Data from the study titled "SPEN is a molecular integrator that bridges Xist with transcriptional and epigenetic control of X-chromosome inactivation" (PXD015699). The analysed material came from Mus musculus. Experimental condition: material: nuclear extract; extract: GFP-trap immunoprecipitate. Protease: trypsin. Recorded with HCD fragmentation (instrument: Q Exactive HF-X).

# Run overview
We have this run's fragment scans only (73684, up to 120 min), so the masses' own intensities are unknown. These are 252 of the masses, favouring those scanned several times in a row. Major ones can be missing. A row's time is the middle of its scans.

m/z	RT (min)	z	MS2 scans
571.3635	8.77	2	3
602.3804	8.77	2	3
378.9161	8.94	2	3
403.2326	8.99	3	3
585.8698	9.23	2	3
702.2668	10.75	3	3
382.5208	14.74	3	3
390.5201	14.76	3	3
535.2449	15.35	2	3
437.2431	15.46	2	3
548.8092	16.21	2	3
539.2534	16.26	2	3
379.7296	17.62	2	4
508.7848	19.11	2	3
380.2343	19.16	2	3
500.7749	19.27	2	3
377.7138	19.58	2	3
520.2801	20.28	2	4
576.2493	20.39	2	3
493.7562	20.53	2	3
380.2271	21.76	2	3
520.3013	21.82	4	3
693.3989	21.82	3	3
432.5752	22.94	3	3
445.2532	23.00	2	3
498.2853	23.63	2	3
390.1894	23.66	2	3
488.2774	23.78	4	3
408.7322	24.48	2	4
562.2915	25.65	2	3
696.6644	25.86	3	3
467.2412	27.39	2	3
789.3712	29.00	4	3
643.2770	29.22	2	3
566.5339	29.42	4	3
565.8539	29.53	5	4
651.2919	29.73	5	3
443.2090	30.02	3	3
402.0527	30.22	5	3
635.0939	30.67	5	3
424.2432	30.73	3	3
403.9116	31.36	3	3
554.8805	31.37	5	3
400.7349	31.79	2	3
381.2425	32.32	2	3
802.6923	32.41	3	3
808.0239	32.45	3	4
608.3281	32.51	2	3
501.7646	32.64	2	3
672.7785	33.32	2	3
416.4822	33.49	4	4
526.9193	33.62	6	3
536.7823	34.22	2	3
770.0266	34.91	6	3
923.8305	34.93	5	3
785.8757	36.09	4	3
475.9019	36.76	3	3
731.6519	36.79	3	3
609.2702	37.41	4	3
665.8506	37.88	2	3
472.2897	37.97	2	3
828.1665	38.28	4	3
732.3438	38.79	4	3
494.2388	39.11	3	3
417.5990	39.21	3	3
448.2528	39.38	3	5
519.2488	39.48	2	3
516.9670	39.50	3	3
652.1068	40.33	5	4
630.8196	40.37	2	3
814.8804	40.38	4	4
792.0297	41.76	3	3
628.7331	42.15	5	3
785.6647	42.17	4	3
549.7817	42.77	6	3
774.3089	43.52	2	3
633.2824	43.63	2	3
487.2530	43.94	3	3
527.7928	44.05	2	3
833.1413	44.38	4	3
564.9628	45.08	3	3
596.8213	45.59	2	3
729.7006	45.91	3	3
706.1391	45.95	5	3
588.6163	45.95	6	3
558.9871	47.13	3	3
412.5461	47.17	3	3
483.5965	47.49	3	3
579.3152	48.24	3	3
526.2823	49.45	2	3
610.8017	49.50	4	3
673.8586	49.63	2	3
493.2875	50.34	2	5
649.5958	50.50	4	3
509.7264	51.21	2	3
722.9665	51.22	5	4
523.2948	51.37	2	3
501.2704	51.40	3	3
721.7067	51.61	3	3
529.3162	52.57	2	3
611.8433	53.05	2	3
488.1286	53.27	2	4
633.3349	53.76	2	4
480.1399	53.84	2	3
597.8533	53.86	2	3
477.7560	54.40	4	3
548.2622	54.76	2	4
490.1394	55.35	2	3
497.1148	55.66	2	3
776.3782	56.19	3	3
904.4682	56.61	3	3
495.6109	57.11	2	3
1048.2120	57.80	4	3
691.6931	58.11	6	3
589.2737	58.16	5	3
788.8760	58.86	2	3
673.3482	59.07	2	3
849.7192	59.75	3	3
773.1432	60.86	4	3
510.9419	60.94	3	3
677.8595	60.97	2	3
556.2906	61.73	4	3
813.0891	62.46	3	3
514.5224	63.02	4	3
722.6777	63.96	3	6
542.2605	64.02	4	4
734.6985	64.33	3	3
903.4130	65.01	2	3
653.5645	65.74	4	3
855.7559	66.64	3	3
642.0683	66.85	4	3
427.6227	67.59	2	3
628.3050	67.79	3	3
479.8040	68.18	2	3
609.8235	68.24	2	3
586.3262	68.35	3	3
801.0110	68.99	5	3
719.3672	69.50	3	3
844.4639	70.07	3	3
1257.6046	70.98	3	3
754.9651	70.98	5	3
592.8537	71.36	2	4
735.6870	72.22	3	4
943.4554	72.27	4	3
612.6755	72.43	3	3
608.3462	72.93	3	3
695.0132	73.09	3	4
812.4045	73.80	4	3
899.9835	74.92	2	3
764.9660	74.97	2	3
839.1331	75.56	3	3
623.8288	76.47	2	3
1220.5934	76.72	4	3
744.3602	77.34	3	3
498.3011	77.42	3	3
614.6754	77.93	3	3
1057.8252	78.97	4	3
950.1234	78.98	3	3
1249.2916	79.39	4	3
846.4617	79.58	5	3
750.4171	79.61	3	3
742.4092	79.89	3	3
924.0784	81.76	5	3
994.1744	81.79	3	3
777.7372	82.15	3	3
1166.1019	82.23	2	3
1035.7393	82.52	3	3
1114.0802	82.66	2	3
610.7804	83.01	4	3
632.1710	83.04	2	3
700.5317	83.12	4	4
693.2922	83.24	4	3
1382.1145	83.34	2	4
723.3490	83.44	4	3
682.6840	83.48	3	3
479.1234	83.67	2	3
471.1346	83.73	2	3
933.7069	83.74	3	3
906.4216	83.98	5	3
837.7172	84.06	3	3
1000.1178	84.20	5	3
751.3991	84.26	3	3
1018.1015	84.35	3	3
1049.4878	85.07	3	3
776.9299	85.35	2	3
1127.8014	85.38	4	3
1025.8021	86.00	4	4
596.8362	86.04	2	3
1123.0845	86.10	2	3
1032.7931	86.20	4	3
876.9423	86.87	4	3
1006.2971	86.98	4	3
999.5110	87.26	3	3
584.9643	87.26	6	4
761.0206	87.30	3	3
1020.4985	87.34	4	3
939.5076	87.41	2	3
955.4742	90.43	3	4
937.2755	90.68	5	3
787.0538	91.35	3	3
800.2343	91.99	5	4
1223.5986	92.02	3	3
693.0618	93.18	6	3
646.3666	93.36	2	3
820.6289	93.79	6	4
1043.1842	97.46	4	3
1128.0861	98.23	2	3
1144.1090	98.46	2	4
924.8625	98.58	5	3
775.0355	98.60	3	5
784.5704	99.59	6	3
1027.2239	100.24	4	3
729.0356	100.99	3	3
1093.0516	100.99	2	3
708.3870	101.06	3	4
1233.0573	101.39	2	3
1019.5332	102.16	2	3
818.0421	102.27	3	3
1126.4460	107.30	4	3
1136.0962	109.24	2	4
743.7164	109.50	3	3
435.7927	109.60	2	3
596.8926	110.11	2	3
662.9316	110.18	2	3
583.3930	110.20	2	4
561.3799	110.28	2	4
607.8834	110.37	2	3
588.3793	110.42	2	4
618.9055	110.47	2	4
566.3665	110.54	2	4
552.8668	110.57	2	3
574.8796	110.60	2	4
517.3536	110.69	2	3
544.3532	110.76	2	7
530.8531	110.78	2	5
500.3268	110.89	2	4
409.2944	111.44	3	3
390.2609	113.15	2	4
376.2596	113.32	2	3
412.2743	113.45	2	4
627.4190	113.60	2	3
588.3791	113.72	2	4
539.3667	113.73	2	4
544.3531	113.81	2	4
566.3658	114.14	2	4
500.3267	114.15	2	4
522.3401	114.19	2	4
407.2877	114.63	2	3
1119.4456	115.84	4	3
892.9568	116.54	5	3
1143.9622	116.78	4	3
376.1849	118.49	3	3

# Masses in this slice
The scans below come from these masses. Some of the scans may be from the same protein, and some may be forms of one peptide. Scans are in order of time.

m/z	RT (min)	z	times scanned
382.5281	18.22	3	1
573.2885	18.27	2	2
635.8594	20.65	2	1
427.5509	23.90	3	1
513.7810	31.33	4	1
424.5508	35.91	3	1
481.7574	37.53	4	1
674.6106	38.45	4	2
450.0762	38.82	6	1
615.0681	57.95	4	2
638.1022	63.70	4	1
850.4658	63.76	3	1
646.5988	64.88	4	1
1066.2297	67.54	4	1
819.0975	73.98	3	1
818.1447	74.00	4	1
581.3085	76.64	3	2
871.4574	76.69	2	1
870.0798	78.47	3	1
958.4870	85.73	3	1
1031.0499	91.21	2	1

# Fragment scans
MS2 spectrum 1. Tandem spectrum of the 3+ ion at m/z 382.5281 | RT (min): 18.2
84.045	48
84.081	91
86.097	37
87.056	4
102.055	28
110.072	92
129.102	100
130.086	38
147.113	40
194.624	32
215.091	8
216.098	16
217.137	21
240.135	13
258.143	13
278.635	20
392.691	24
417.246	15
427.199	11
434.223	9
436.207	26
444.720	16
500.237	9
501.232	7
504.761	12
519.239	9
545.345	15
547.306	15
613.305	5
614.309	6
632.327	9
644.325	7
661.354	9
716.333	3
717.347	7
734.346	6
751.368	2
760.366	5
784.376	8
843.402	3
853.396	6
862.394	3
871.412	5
Proposed peptides:
#1 HFRDVESQK [99%]
Peak labels: 84.05 [imm(E-18)]; 84.08 [imm(K-17)]; 102.06 [imm(E)]; 110.07 [imm(H)]; 129.10 [y1-18]; 130.09 [y1-17]; 147.11 [y1]; 258.14 [y2-17]; 278.64 [b4^2]; 392.69 [b6^2]; 427.20 [b7-18^2]; 436.21 [b7^2]; 500.24 [b8^2]; 504.76 [y8^2]; 784.38 [b6]; 853.40 [b7-18]; 871.41 [b7]

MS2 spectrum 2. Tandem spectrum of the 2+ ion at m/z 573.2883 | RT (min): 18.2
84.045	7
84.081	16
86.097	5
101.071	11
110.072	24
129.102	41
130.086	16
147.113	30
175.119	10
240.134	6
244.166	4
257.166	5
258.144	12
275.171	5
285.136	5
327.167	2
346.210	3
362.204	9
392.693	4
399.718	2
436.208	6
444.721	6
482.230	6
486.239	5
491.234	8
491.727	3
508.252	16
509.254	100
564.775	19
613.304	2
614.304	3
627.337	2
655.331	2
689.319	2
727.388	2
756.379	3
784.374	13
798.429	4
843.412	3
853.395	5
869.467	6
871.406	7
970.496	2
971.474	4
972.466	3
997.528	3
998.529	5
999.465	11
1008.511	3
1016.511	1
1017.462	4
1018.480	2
The same neutral mass as scan 1, at another charge and at about the same time. The peaks in common include scan 1's b6, b6^2, b7, b7^2 and y1.
Proposed peptides:
#1 HFRDVESQK [99%]
Peak labels: 84.05 [imm(E-18)]; 84.08 [imm(K-17)]; 101.07 [imm(Q)]; 110.07 [imm(H)]; 129.10 [y1-18]; 130.09 [y1-17]; 147.11 [y1]; 258.14 [y2-17]; 275.17 [y2]; 285.14 [b2]; 362.20 [y3]; 392.69 [b6^2]; 436.21 [b7^2]; 491.23 [b8-18^2]; 491.73 [b8-17^2]; 564.78 [prec-17^2]; 627.34 [a5]; 655.33 [b5]; 756.38 [a6]; 784.37 [b6]; 843.41 [a7]; 853.40 [b7-18]; 871.41 [b7]; 971.47 [a8]; 999.47 [b8]; 1008.51 [y8]

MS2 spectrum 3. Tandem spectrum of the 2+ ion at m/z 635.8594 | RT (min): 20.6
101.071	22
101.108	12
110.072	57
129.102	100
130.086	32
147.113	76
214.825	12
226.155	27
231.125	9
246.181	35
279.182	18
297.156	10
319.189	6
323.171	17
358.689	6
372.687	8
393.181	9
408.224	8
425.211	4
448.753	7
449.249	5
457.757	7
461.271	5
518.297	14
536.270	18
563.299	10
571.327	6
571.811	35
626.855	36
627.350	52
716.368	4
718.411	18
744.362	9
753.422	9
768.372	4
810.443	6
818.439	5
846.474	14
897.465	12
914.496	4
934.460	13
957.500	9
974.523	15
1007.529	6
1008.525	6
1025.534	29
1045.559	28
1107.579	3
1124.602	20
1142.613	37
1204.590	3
Proposed peptides:
#1 KPAQQSLGSQVK [99%]
Peak labels: 101.07 [imm(Q)]; 101.11 [a1]; 129.10 [y1-18]; 130.09 [y1-17]; 147.11 [y1]; 226.16 [b2]; 246.18 [y2]; 279.18 [b3-18]; 297.16 [internal PAQ]; 408.22 [b4-17]; 425.21 [internal PAQQ]; 449.25 [b9^2]; 461.27 [y4]; 518.30 [y5]; 563.30 [y11-17^2]; 571.81 [y11^2]; 626.86 [prec-18^2]; 627.35 [prec-17^2]; 718.41 [y7]; 753.42 [b7]; 810.44 [b8]; 846.47 [y8]; 897.47 [b9]; 957.50 [y9-17]; 974.52 [y9]; 1007.53 [b10-18]; 1008.53 [b10-17]; 1025.53 [b10]; 1045.56 [y10]; 1107.58 [b11-17]; 1124.60 [b11]; 1142.61 [y11]

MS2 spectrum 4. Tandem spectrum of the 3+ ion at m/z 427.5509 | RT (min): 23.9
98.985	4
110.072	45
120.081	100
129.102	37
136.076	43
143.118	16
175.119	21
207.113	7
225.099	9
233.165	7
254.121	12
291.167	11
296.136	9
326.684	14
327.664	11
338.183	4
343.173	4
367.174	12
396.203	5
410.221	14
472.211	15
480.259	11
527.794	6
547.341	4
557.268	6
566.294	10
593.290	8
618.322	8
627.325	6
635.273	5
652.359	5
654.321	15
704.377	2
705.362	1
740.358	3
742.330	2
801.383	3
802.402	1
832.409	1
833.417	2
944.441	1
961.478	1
Proposed peptides:
#1 ASHALFPEHSGK [99%]
Peak labels: 110.07 [imm(H)]; 120.08 [imm(F)]; 129.10 [y1-18]; 225.10 [internal SH]; 291.17 [y3]; 296.14 [b3]; 327.66 [y6^2]; 367.17 [b4]; 480.26 [b5]; 557.27 [y5]; 627.33 [b6]; 654.32 [y6]; 801.38 [y7]

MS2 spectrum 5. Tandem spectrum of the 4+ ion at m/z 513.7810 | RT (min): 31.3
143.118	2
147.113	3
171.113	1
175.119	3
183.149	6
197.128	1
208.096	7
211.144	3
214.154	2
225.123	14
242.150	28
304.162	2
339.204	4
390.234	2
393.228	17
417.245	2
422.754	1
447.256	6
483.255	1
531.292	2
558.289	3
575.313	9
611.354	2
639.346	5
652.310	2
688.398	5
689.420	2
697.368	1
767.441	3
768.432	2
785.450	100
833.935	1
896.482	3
Proposed peptides:
#1 KGISPMNRPPLSDKNIER [90%]
Peak labels: 175.12 [y1]; 242.15 [b5^2]; 304.16 [y2]; 417.25 [y3]; 531.29 [y4]; 697.37 [b13^2]; 833.94 [y14^2]
Likely interfering peptide: LQPLQGSGVK/2 at m/z 513.80, with 147.11 [y1]; 339.20 [b3]; 390.23 [y4]; 447.26 [y5]; 575.31 [y6]; 688.40 [y7]; 785.45 [y8]

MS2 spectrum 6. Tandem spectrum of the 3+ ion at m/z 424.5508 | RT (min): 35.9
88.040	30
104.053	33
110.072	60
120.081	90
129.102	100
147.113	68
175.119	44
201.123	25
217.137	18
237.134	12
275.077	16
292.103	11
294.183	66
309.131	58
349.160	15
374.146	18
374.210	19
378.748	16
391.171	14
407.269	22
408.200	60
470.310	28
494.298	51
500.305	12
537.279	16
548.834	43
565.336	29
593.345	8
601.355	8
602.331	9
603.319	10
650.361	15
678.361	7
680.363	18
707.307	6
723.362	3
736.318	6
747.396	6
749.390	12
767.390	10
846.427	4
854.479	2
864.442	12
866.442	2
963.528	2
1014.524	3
Proposed peptides:
#1 NGHVPSDASLFK [99%]
Peak labels: 88.04 [imm(D)]; 110.07 [imm(H)]; 120.08 [imm(F)]; 129.10 [y1-18]; 147.11 [y1]; 201.12 [internal SL]; 237.13 [internal HV]; 292.10 [b3-17]; 294.18 [y2]; 309.13 [b3]; 391.17 [b4-17]; 407.27 [y3]; 408.20 [b4]; 494.30 [y4]; 565.34 [y5]; 680.36 [y6]; 707.31 [b7]; 749.39 [y7-18]; 767.39 [y7]; 846.43 [y8-18]; 864.44 [y8]; 963.53 [y9]

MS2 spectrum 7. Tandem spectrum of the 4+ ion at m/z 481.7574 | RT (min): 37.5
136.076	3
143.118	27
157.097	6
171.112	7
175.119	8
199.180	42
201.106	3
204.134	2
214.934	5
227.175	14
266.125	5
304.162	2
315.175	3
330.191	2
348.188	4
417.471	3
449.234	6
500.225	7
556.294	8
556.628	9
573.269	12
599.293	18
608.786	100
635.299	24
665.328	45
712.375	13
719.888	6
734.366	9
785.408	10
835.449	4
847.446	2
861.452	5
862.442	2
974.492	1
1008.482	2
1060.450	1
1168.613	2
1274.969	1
Proposed peptides:
#1 GISPMNRPPLSDKNIER [99%]
Peak labels: 143.12 [a2]; 171.11 [b2]; 175.12 [y1]; 304.16 [y2]; 330.19 [y5^2]; 417.47 [y14^4]; 556.29 [y14^3]; 556.63 [y14^3 iso1]; 719.89 [y12^2]; 785.41 [y13^2]; 861.45 [y7]; 1168.61 [y10]
Likely interfering peptide: HQSFVLVGETGSGK/3 at m/z 482.58, with 204.13 [y2]; 266.13 [b2]; 348.19 [y4]; 449.23 [y5]; 500.23 [b4]; 599.29 [b5]; 635.30 [y7]; 712.38 [b6]; 734.37 [y8]; 847.45 [y9]

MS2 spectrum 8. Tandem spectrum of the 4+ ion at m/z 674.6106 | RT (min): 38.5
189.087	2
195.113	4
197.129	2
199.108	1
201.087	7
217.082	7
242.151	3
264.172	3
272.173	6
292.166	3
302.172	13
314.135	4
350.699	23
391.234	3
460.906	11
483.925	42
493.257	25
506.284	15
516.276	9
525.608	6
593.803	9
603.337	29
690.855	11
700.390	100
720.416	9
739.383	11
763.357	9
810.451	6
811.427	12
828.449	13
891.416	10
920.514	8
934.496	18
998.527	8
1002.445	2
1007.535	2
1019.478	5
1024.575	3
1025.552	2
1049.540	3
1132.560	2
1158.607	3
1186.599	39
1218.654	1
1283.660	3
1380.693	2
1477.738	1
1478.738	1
Proposed peptides:
#1 AEEQGAPRPLHPPPPPPVQPPPHPR [99%]
Peak labels: 195.11 [internal PP]; 197.13 [internal PV]; 201.09 [b2]; 272.17 [y2]; 292.17 [internal PPP]; 302.17 [y5^2]; 350.70 [y6^2]; 391.23 [internal PPPV]; 460.91 [b13^3]; 493.26 [b14^3]; 506.28 [y4]; 525.61 [b15^3]; 593.80 [b11^2]; 603.34 [y5]; 690.86 [b13^2]; 700.39 [y6]; 739.38 [b14^2]; 811.43 [y7-17]; 828.45 [y7]; 920.51 [y17-17^2]; 934.50 [b18^2]; 998.53 [b19^2]; 1007.54 [y9-17]; 1024.58 [y9]; 1049.54 [b10]; 1158.61 [a11]; 1186.60 [b11]; 1283.66 [b12]; 1380.69 [b13]

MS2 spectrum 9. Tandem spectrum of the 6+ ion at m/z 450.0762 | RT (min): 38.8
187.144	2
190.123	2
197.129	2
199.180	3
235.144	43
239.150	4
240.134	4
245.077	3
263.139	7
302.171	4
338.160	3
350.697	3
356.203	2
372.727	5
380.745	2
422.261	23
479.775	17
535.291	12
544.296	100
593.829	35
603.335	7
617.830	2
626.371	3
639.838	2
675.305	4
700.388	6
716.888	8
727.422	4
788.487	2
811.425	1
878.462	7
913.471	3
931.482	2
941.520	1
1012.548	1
The same neutral mass as scan 8, at another charge and at about the same time. The peaks in common include scan 8's y5, y5^2, y6 and y6^2.
Proposed peptides:
#1 AEEQGAPRPLHPPPPPPVQPPPHPR [60%]
Peak labels: 302.17 [y5^2]; 350.70 [y6^2]; 603.34 [y5]; 700.39 [y6]; 811.43 [y7-17]

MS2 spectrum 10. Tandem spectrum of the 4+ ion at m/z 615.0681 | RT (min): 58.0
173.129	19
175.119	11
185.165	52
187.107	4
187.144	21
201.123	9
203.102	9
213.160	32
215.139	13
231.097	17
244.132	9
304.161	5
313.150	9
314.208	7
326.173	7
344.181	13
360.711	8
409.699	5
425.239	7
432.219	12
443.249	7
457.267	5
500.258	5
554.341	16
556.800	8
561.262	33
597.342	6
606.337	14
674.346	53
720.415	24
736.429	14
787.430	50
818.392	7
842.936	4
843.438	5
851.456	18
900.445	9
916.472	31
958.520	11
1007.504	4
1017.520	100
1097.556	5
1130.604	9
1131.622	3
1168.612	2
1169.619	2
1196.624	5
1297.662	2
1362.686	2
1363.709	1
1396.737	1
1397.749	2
Proposed peptides:
#1 SGVSITIDDPVRTAQVPS[+79.9663]PPRGK [90%]
Peak labels: 187.11 [y2-17]; 244.13 [b3]; 313.15 [b4-18]; 360.71 [y7-98^2]; 409.70 [y7^2]; 554.34 [y5]; 720.42 [y7-98]; 736.43 [y14-98^2]; 818.39 [y7]; 842.94 [y15^2]; 843.44 [y15^2 iso1]; 851.46 [y16-98^2]; 900.45 [y16^2]; 958.52 [y18-98^2]; 1007.50 [y18^2]

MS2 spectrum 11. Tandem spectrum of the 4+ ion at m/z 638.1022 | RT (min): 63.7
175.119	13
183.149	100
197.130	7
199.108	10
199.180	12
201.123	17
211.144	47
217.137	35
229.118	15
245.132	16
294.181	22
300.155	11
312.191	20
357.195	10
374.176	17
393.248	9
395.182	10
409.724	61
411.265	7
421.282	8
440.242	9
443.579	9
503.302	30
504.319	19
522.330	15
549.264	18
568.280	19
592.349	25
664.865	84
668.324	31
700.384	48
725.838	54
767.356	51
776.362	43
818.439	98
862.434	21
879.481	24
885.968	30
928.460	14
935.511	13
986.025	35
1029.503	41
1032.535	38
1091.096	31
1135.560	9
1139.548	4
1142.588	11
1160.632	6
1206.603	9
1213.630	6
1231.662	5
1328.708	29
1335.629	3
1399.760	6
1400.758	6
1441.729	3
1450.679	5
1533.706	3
Proposed peptides:
#1 SAPLPLTVEELAPAKGITEEPMKK [90%]
Peak labels: 294.18 [internal PLT-18]; 312.19 [internal PLT]; 357.20 [internal PMK]; 421.28 [internal PLPL]; 443.58 [y12^3]; 503.30 [y4]; 522.33 [internal PLPLT]; 664.87 [y12^2]; 700.38 [y13^2]; 862.43 [y7]; 885.97 [y16^2]; 986.03 [y18^2]; 1032.54 [y9]; 1091.10 [y20^2]; 1160.63 [y10]; 1231.66 [y11]; 1399.76 [y13]; 1400.76 [y13 iso1]

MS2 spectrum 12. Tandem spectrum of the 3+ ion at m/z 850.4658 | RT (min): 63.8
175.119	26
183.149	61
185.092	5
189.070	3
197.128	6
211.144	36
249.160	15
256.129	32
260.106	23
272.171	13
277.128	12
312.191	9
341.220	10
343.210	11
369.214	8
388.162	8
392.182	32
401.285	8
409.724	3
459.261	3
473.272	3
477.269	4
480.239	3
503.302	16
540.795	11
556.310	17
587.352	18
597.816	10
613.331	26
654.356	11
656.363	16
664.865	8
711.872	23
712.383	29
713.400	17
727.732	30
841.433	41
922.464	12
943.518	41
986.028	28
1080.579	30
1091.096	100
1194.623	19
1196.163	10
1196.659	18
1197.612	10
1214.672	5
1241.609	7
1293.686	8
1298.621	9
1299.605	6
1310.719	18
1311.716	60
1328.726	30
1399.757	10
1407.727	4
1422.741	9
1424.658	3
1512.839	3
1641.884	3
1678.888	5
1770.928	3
The same neutral mass as scan 11, in a different charge state and at about the same time. Shared peaks include scan 11's y4, y12^2, y13, y18^2 and y20^2.
Proposed peptides:
#1 SAPLPLTVEELAPAKGITEEPMKK [90%]
Peak labels: 256.13 [b3]; 312.19 [internal PLT]; 341.22 [a4]; 369.21 [b4]; 503.30 [y4]; 664.87 [y12^2]; 986.03 [y18^2]; 1091.10 [y20^2]; 1196.16 [y22^2]; 1196.66 [y22^2 iso1]; 1310.72 [y12-18]; 1328.73 [y12]; 1399.76 [y13]; 1512.84 [y14]; 1641.88 [y15]; 1770.93 [y16]
Likely interfering peptide: LYDLNHNEIGELIR/2 at m/z 849.94, with 175.12 [y1]; 392.18 [b3]; 401.29 [y3]; 587.35 [y5]; 943.52 [y8]; 1080.58 [y9]; 1194.62 [y10]; 1422.74 [y12]

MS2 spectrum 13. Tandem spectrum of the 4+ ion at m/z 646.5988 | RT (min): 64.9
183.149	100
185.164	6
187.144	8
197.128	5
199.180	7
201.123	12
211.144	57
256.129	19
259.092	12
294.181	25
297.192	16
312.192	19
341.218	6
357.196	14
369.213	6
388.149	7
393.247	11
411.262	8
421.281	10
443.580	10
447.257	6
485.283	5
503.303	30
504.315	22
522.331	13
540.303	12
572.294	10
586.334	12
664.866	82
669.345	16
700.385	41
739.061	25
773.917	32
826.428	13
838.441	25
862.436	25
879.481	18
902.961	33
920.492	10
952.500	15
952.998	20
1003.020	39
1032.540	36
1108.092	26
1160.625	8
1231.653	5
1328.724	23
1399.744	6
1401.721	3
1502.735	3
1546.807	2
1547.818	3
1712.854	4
Proposed peptides:
#1 SAPLPLTVEEFAPAKGITEEPMKK [99%]
Peak labels: 183.15 [internal PL-28]; 201.12 [internal TV]; 211.14 [internal PL]; 256.13 [b3]; 259.09 [internal EE]; 294.18 [internal PLT-18]; 297.19 [internal PAK]; 312.19 [internal PLT]; 341.22 [a4]; 357.20 [internal PMK]; 369.21 [b4]; 411.26 [internal PLTV]; 421.28 [internal PLPL]; 443.58 [y12^3]; 503.30 [y4]; 522.33 [internal PLPLT]; 540.30 [internal PLTVE]; 664.87 [y12^2]; 669.35 [internal PLTVEE]; 700.39 [y13^2]; 739.06 [y20^3]; 773.92 [y14^2]; 838.44 [y15^2]; 862.44 [y7]; 902.96 [y16^2]; 952.50 [y17^2]; 953.00 [y17^2 iso1]; 1003.02 [y18^2]; 1032.54 [y9]; 1108.09 [y20^2]; 1160.63 [y10]; 1328.72 [y12]

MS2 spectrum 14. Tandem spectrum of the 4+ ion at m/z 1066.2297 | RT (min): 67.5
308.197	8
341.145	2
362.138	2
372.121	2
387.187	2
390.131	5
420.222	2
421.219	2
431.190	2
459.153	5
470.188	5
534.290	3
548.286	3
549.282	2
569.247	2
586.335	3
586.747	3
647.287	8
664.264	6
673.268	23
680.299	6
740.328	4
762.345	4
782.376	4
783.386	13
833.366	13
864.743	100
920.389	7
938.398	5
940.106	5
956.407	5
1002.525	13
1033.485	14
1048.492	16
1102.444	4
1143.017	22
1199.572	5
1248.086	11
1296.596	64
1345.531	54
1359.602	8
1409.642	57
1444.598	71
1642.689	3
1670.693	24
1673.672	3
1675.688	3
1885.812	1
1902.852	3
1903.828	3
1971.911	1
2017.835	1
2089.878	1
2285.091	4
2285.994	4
Proposed peptides:
#1 [+42.0106]-MDTSENRPENEVPEPPLPVADQVSNDERPEGGAEEEEK [90%]
Peak labels: 308.20 [internal PPL]; 341.15 [internal PEN]; 362.14 [a3]; 372.12 [b3-18]; 387.19 [y3-18]; 390.13 [b3]; 459.15 [b4-18]; 470.19 [internal PENE]; 534.29 [internal PEPPL]; 664.26 [b11-18^2]; 673.27 [b11^2]; 680.30 [y12^2]; 762.35 [y21^3]; 864.74 [y24^3]; 940.11 [y26^3]; 1102.44 [b9]; 1143.02 [y21^2]; 1199.57 [y22^2]; 1248.09 [y23^2]; 1296.60 [y24^2]; 1345.53 [b11]; 1359.60 [y12]; 1409.64 [y26^2]; 1444.60 [b12]; 1642.69 [a14]; 1670.69 [b14]; 1675.69 [y15]; 1885.81 [y17-17]; 1902.85 [y17]; 2017.84 [y18]

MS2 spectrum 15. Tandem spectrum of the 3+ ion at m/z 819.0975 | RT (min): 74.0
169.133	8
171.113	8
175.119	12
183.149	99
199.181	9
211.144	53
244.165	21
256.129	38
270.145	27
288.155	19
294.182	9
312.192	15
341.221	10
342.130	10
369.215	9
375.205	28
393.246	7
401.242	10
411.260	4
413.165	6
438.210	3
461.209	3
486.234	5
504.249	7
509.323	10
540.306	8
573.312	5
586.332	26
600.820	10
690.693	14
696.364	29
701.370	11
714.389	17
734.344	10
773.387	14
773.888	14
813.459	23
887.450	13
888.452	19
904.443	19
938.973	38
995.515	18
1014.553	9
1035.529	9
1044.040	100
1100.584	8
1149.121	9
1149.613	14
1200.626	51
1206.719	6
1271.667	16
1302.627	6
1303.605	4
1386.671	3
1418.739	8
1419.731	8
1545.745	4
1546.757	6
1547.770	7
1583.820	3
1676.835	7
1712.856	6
Compared with scan 13, the neutral mass is about 128.10 Da lighter. The peaks in common include scan 13's b3 and b4. Shifted by that mass, divided by the ion's charge: that scan's y4 to 375.21 (y3 here), y7 to 734.34 (y6 here), y9 to 904.44 (y8 here), y12 to 1200.63 (y11 here), y12^2 to 600.82 (y11^2 here).
Proposed peptides:
#1 SAPLPLTVEEFAPAKGITEEPMK [99%]
Peak labels: 171.11 [internal GI]; 183.15 [internal PL-28]; 211.14 [internal PL]; 256.13 [b3]; 294.18 [internal PLT-18]; 312.19 [internal PLT]; 341.22 [a4]; 369.22 [b4]; 375.21 [y3]; 411.26 [internal PLTV]; 486.23 [y4-18]; 504.25 [y4]; 540.31 [internal PLTVE]; 600.82 [y11^2]; 701.37 [y13-17^2]; 734.34 [y6]; 888.45 [y16^2]; 904.44 [y8]; 938.97 [y17^2]; 995.52 [y18^2]; 1035.53 [y19-17^2]; 1044.04 [y19^2]; 1100.58 [y20^2]; 1149.12 [y21^2]; 1149.61 [y21^2 iso1]; 1200.63 [y11]; 1271.67 [y12]; 1418.74 [y13]; 1419.73 [y13 iso1]; 1547.77 [y14]; 1676.84 [y15]

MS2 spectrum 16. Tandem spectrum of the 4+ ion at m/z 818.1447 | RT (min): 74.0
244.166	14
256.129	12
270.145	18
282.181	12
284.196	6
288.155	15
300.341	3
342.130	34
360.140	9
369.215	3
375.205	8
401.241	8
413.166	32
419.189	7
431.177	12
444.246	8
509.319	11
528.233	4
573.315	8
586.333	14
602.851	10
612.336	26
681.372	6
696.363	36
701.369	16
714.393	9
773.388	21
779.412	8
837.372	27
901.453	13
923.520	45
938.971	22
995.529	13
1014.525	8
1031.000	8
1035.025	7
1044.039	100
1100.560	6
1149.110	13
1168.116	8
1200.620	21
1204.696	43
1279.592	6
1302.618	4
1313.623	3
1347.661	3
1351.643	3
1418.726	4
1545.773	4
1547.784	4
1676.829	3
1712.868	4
Proposed peptides: not identified
Some peaks fit a peptide that may have been co-isolated: SAPLPLTVEEFAPAKGITEEPMK/3 at m/z 819.10, with 256.13 [b3]; 369.22 [b4]; 375.21 [y3]; 1418.73 [y13]; 1547.78 [y14]; 1676.83 [y15]

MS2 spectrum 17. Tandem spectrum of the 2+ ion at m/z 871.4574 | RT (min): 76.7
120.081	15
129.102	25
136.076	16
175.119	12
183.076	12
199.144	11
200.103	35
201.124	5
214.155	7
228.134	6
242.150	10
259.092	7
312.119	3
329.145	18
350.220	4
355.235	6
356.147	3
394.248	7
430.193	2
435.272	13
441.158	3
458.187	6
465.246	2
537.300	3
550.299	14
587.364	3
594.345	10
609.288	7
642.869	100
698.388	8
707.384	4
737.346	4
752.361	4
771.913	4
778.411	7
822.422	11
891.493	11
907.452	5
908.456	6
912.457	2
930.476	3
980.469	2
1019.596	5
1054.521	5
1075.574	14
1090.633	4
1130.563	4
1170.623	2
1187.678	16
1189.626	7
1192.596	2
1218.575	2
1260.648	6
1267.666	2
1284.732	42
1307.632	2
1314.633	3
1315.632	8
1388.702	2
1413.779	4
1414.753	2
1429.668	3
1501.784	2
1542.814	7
Proposed peptides:
#1 AQEEPPAKLLDDLFR [99%]
Peak labels: 120.08 [imm(F)]; 175.12 [y1]; 183.08 [b2-17]; 200.10 [b2]; 259.09 [internal EE]; 312.12 [b3-17]; 329.15 [b3]; 356.15 [internal EEP]; 394.25 [internal PPAK]; 430.19 [a4]; 435.27 [y3]; 441.16 [b4-17]; 458.19 [b4]; 537.30 [y9-17^2]; 550.30 [y4]; 594.35 [y10^2]; 642.87 [y11^2]; 698.39 [y12-18^2]; 707.38 [y12^2]; 771.91 [y13^2]; 778.41 [y6]; 891.49 [y7]; 1019.60 [y8]; 1090.63 [y9]; 1187.68 [y10]; 1284.73 [y11]; 1413.78 [y12]; 1542.81 [y13]

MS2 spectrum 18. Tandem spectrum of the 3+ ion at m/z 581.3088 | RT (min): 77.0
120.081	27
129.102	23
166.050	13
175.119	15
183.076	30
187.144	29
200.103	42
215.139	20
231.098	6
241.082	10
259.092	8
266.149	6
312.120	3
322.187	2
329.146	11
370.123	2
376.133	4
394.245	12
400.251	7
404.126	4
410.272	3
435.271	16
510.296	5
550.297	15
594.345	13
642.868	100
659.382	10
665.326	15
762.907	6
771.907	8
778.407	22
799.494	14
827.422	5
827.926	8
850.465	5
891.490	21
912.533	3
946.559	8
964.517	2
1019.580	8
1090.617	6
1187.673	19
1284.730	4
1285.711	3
Same neutral mass as scan 17, in a different charge state and at about the same time. Recurring here: scan 17's y7, y8, y9, y10, y10^2, y11, y11^2 and y13^2.
Proposed peptides:
#1 AQEEPPAKLLDDLFR [99%]
Peak labels: 120.08 [imm(F)]; 175.12 [y1]; 183.08 [b2-17]; 200.10 [b2]; 231.10 [internal EE-28]; 241.08 [internal EE-18]; 259.09 [internal EE]; 266.15 [internal PPA]; 312.12 [b3-17]; 322.19 [y2]; 329.15 [b3]; 394.25 [internal PPAK]; 410.27 [internal PAKL]; 435.27 [y3]; 510.30 [y8^2]; 550.30 [y4]; 594.35 [y10^2]; 642.87 [y11^2]; 665.33 [y5]; 762.91 [y13-18^2]; 771.91 [y13^2]; 778.41 [y6]; 827.42 [y14-17^2]; 827.93 [y14-17^2 iso1]; 891.49 [y7]; 964.52 [b9]; 1019.58 [y8]; 1090.62 [y9]; 1187.67 [y10]; 1284.73 [y11]

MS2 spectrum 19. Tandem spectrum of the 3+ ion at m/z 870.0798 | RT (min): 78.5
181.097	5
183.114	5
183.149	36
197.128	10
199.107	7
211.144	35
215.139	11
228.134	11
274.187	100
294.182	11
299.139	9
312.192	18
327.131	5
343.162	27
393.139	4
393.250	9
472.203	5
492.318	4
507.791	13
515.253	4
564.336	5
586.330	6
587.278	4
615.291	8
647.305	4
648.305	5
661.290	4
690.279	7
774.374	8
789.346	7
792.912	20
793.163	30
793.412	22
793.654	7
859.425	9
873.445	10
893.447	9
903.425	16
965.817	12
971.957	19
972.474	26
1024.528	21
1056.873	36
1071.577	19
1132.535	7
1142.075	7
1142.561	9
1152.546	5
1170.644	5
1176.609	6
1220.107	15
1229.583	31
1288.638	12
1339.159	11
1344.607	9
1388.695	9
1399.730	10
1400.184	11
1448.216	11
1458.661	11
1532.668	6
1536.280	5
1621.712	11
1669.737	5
Proposed peptides:
#1 INDLEAAFIYNDPTLEVCHSESK [90%]
Peak labels: 228.13 [b2]; 343.16 [b3]; 587.28 [y5]; 615.29 [y11^2]; 690.28 [y6]; 789.35 [y7]; 1132.54 [y10]; 1229.58 [y11]; 1344.61 [y12]; 1458.66 [y13]; 1621.71 [y14]

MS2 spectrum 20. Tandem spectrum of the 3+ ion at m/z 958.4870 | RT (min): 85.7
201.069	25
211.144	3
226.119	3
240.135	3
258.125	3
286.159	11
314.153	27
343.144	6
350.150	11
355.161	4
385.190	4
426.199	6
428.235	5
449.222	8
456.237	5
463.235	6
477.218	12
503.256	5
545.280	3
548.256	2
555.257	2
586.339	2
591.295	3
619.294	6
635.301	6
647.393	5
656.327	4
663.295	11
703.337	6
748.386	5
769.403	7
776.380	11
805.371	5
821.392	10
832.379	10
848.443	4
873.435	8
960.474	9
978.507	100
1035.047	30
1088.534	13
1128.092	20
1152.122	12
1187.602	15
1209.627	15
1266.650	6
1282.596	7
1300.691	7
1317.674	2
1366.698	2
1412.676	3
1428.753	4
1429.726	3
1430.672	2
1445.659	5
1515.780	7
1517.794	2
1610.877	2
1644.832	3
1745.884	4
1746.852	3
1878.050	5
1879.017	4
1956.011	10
Proposed peptides:
#1 AAPCIYWLPLTESQIVQKEAEQAER [99%]
Peak labels: 201.07 [internal PC]; 211.14 [internal LP]; 240.14 [b3]; 314.15 [internal PCI]; 343.14 [b4]; 350.15 [internal YW]; 385.19 [internal APCI]; 463.24 [internal IYW]; 477.22 [internal PCIY]; 503.26 [y4]; 591.30 [a6]; 619.29 [b6]; 656.33 [internal PLTESQ]; 663.30 [internal PCIYW]; 703.34 [y6]; 776.38 [internal PCIYWL]; 805.37 [b7]; 832.38 [y7]; 873.44 [y15^2]; 960.47 [y8]; 978.51 [y17^2]; 1035.05 [y18^2]; 1088.53 [y9]; 1128.09 [y19^2]; 1187.60 [y10]; 1209.63 [y20^2]; 1300.69 [y11]; 1317.67 [y22^2]; 1428.75 [y12]; 1515.78 [y13]; 1644.83 [y14]; 1745.88 [y15]; 1956.01 [y17]

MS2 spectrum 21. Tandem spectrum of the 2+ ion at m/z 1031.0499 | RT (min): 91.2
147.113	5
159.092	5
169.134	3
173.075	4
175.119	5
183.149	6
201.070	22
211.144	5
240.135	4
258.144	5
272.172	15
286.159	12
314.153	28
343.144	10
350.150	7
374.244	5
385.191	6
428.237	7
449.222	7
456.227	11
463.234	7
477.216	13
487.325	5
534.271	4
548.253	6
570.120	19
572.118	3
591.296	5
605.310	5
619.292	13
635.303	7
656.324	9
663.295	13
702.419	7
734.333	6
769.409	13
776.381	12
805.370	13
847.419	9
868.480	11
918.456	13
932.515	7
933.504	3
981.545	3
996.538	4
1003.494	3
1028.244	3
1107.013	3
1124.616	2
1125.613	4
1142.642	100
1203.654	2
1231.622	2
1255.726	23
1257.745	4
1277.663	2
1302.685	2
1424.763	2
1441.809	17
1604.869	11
Proposed peptides:
#1 AAPCIYWLPLTESQIVQK at M+1 [99%]
Peak labels: 147.11 [y1]; 159.09 [imm(W)]; 173.08 [internal PC-28]; 183.15 [internal LP-28]; 201.07 [internal PC]; 211.14 [internal LP]; 240.14 [b3]; 258.14 [y2-17]; 314.15 [internal PCI]; 343.14 [b4]; 350.15 [internal YW]; 374.24 [y3]; 385.19 [internal APCI]; 456.23 [b5]; 463.23 [internal IYW]; 477.22 [internal PCIY]; 487.33 [y4]; 591.30 [a6]; 619.29 [b6]; 656.32 [internal PLTESQ]; 663.30 [internal PCIYW]; 702.42 [y6]; 776.38 [internal PCIYWL]; 805.37 [b7]; 918.46 [b8]; 932.52 [y8]; 1125.61 [y10-17]; 1142.64 [y10]; 1255.73 [y11]; 1441.81 [y12]; 1604.87 [y13]

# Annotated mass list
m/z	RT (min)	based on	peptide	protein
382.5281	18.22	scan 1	HFRDVESQK	Lsm12
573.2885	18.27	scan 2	HFRDVESQK	Lsm12
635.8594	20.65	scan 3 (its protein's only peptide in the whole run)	KPAQQSLGSQVK	Cdx2 (rests on one peptide)
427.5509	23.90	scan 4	ASHALFPEHSGK	Acin1
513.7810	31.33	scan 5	KGISPMNRPPLSDKNIER	Fyttd1
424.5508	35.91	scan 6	NGHVPSDASLFK	Taf2
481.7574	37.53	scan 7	GISPMNRPPLSDKNIER	Fyttd1
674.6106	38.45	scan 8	AEEQGAPRPLHPPPPPPVQPPPHPR	Acin1
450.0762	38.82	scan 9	AEEQGAPRPLHPPPPPPVQPPPHPR (uncertain)	Acin1, if the peptide is right
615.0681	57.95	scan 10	SGVSITIDDPVRTAQVPS[+79.9663]PPRGK	Acin1
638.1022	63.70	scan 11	SAPLPLTVEELAPAKGITEEPMKK	a variant or close relative of Acin1
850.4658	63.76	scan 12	SAPLPLTVEELAPAKGITEEPMKK	a variant or close relative of Acin1
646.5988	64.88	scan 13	SAPLPLTVEEFAPAKGITEEPMKK	Acin1
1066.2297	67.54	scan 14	[+42.0106]-MDTSENRPENEVPEPPLPVADQVSNDERPEGGAEEEEK	Acin1
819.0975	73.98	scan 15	SAPLPLTVEEFAPAKGITEEPMK	Acin1
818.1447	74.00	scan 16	not assigned	-
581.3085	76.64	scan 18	AQEEPPAKLLDDLFR	Acin1
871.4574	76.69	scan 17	AQEEPPAKLLDDLFR	Acin1
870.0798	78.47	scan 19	INDLEAAFIYNDPTLEVCHSESK	Taf2
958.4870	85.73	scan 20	AAPCIYWLPLTESQIVQKEAEQAER	Acin1
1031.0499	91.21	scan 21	AAPCIYWLPLTESQIVQK at M+1	Acin1

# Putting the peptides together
- Scans 4, 8, 10, 11, 12, 13, 14, 15, 17, 18, 20 and 21: 10 peptides of Apoptotic chromatin condensation inducer in the nucleus (Acin1, Q9JIX8) or of its close relatives. Scan 9 may belong here too.
- Scans 5 and 7: 2 peptides of UAP56-interacting factor (Fyttd1, Q91Z49). These scans cover residues 114-131 of its 317 residues.
- Scans 6 and 19: 2 peptides of Transcription initiation factor TFIID subunit 2 (Taf2, Q8C176). These scans cover residues 67-89 and 854-865 of its 1104 residues.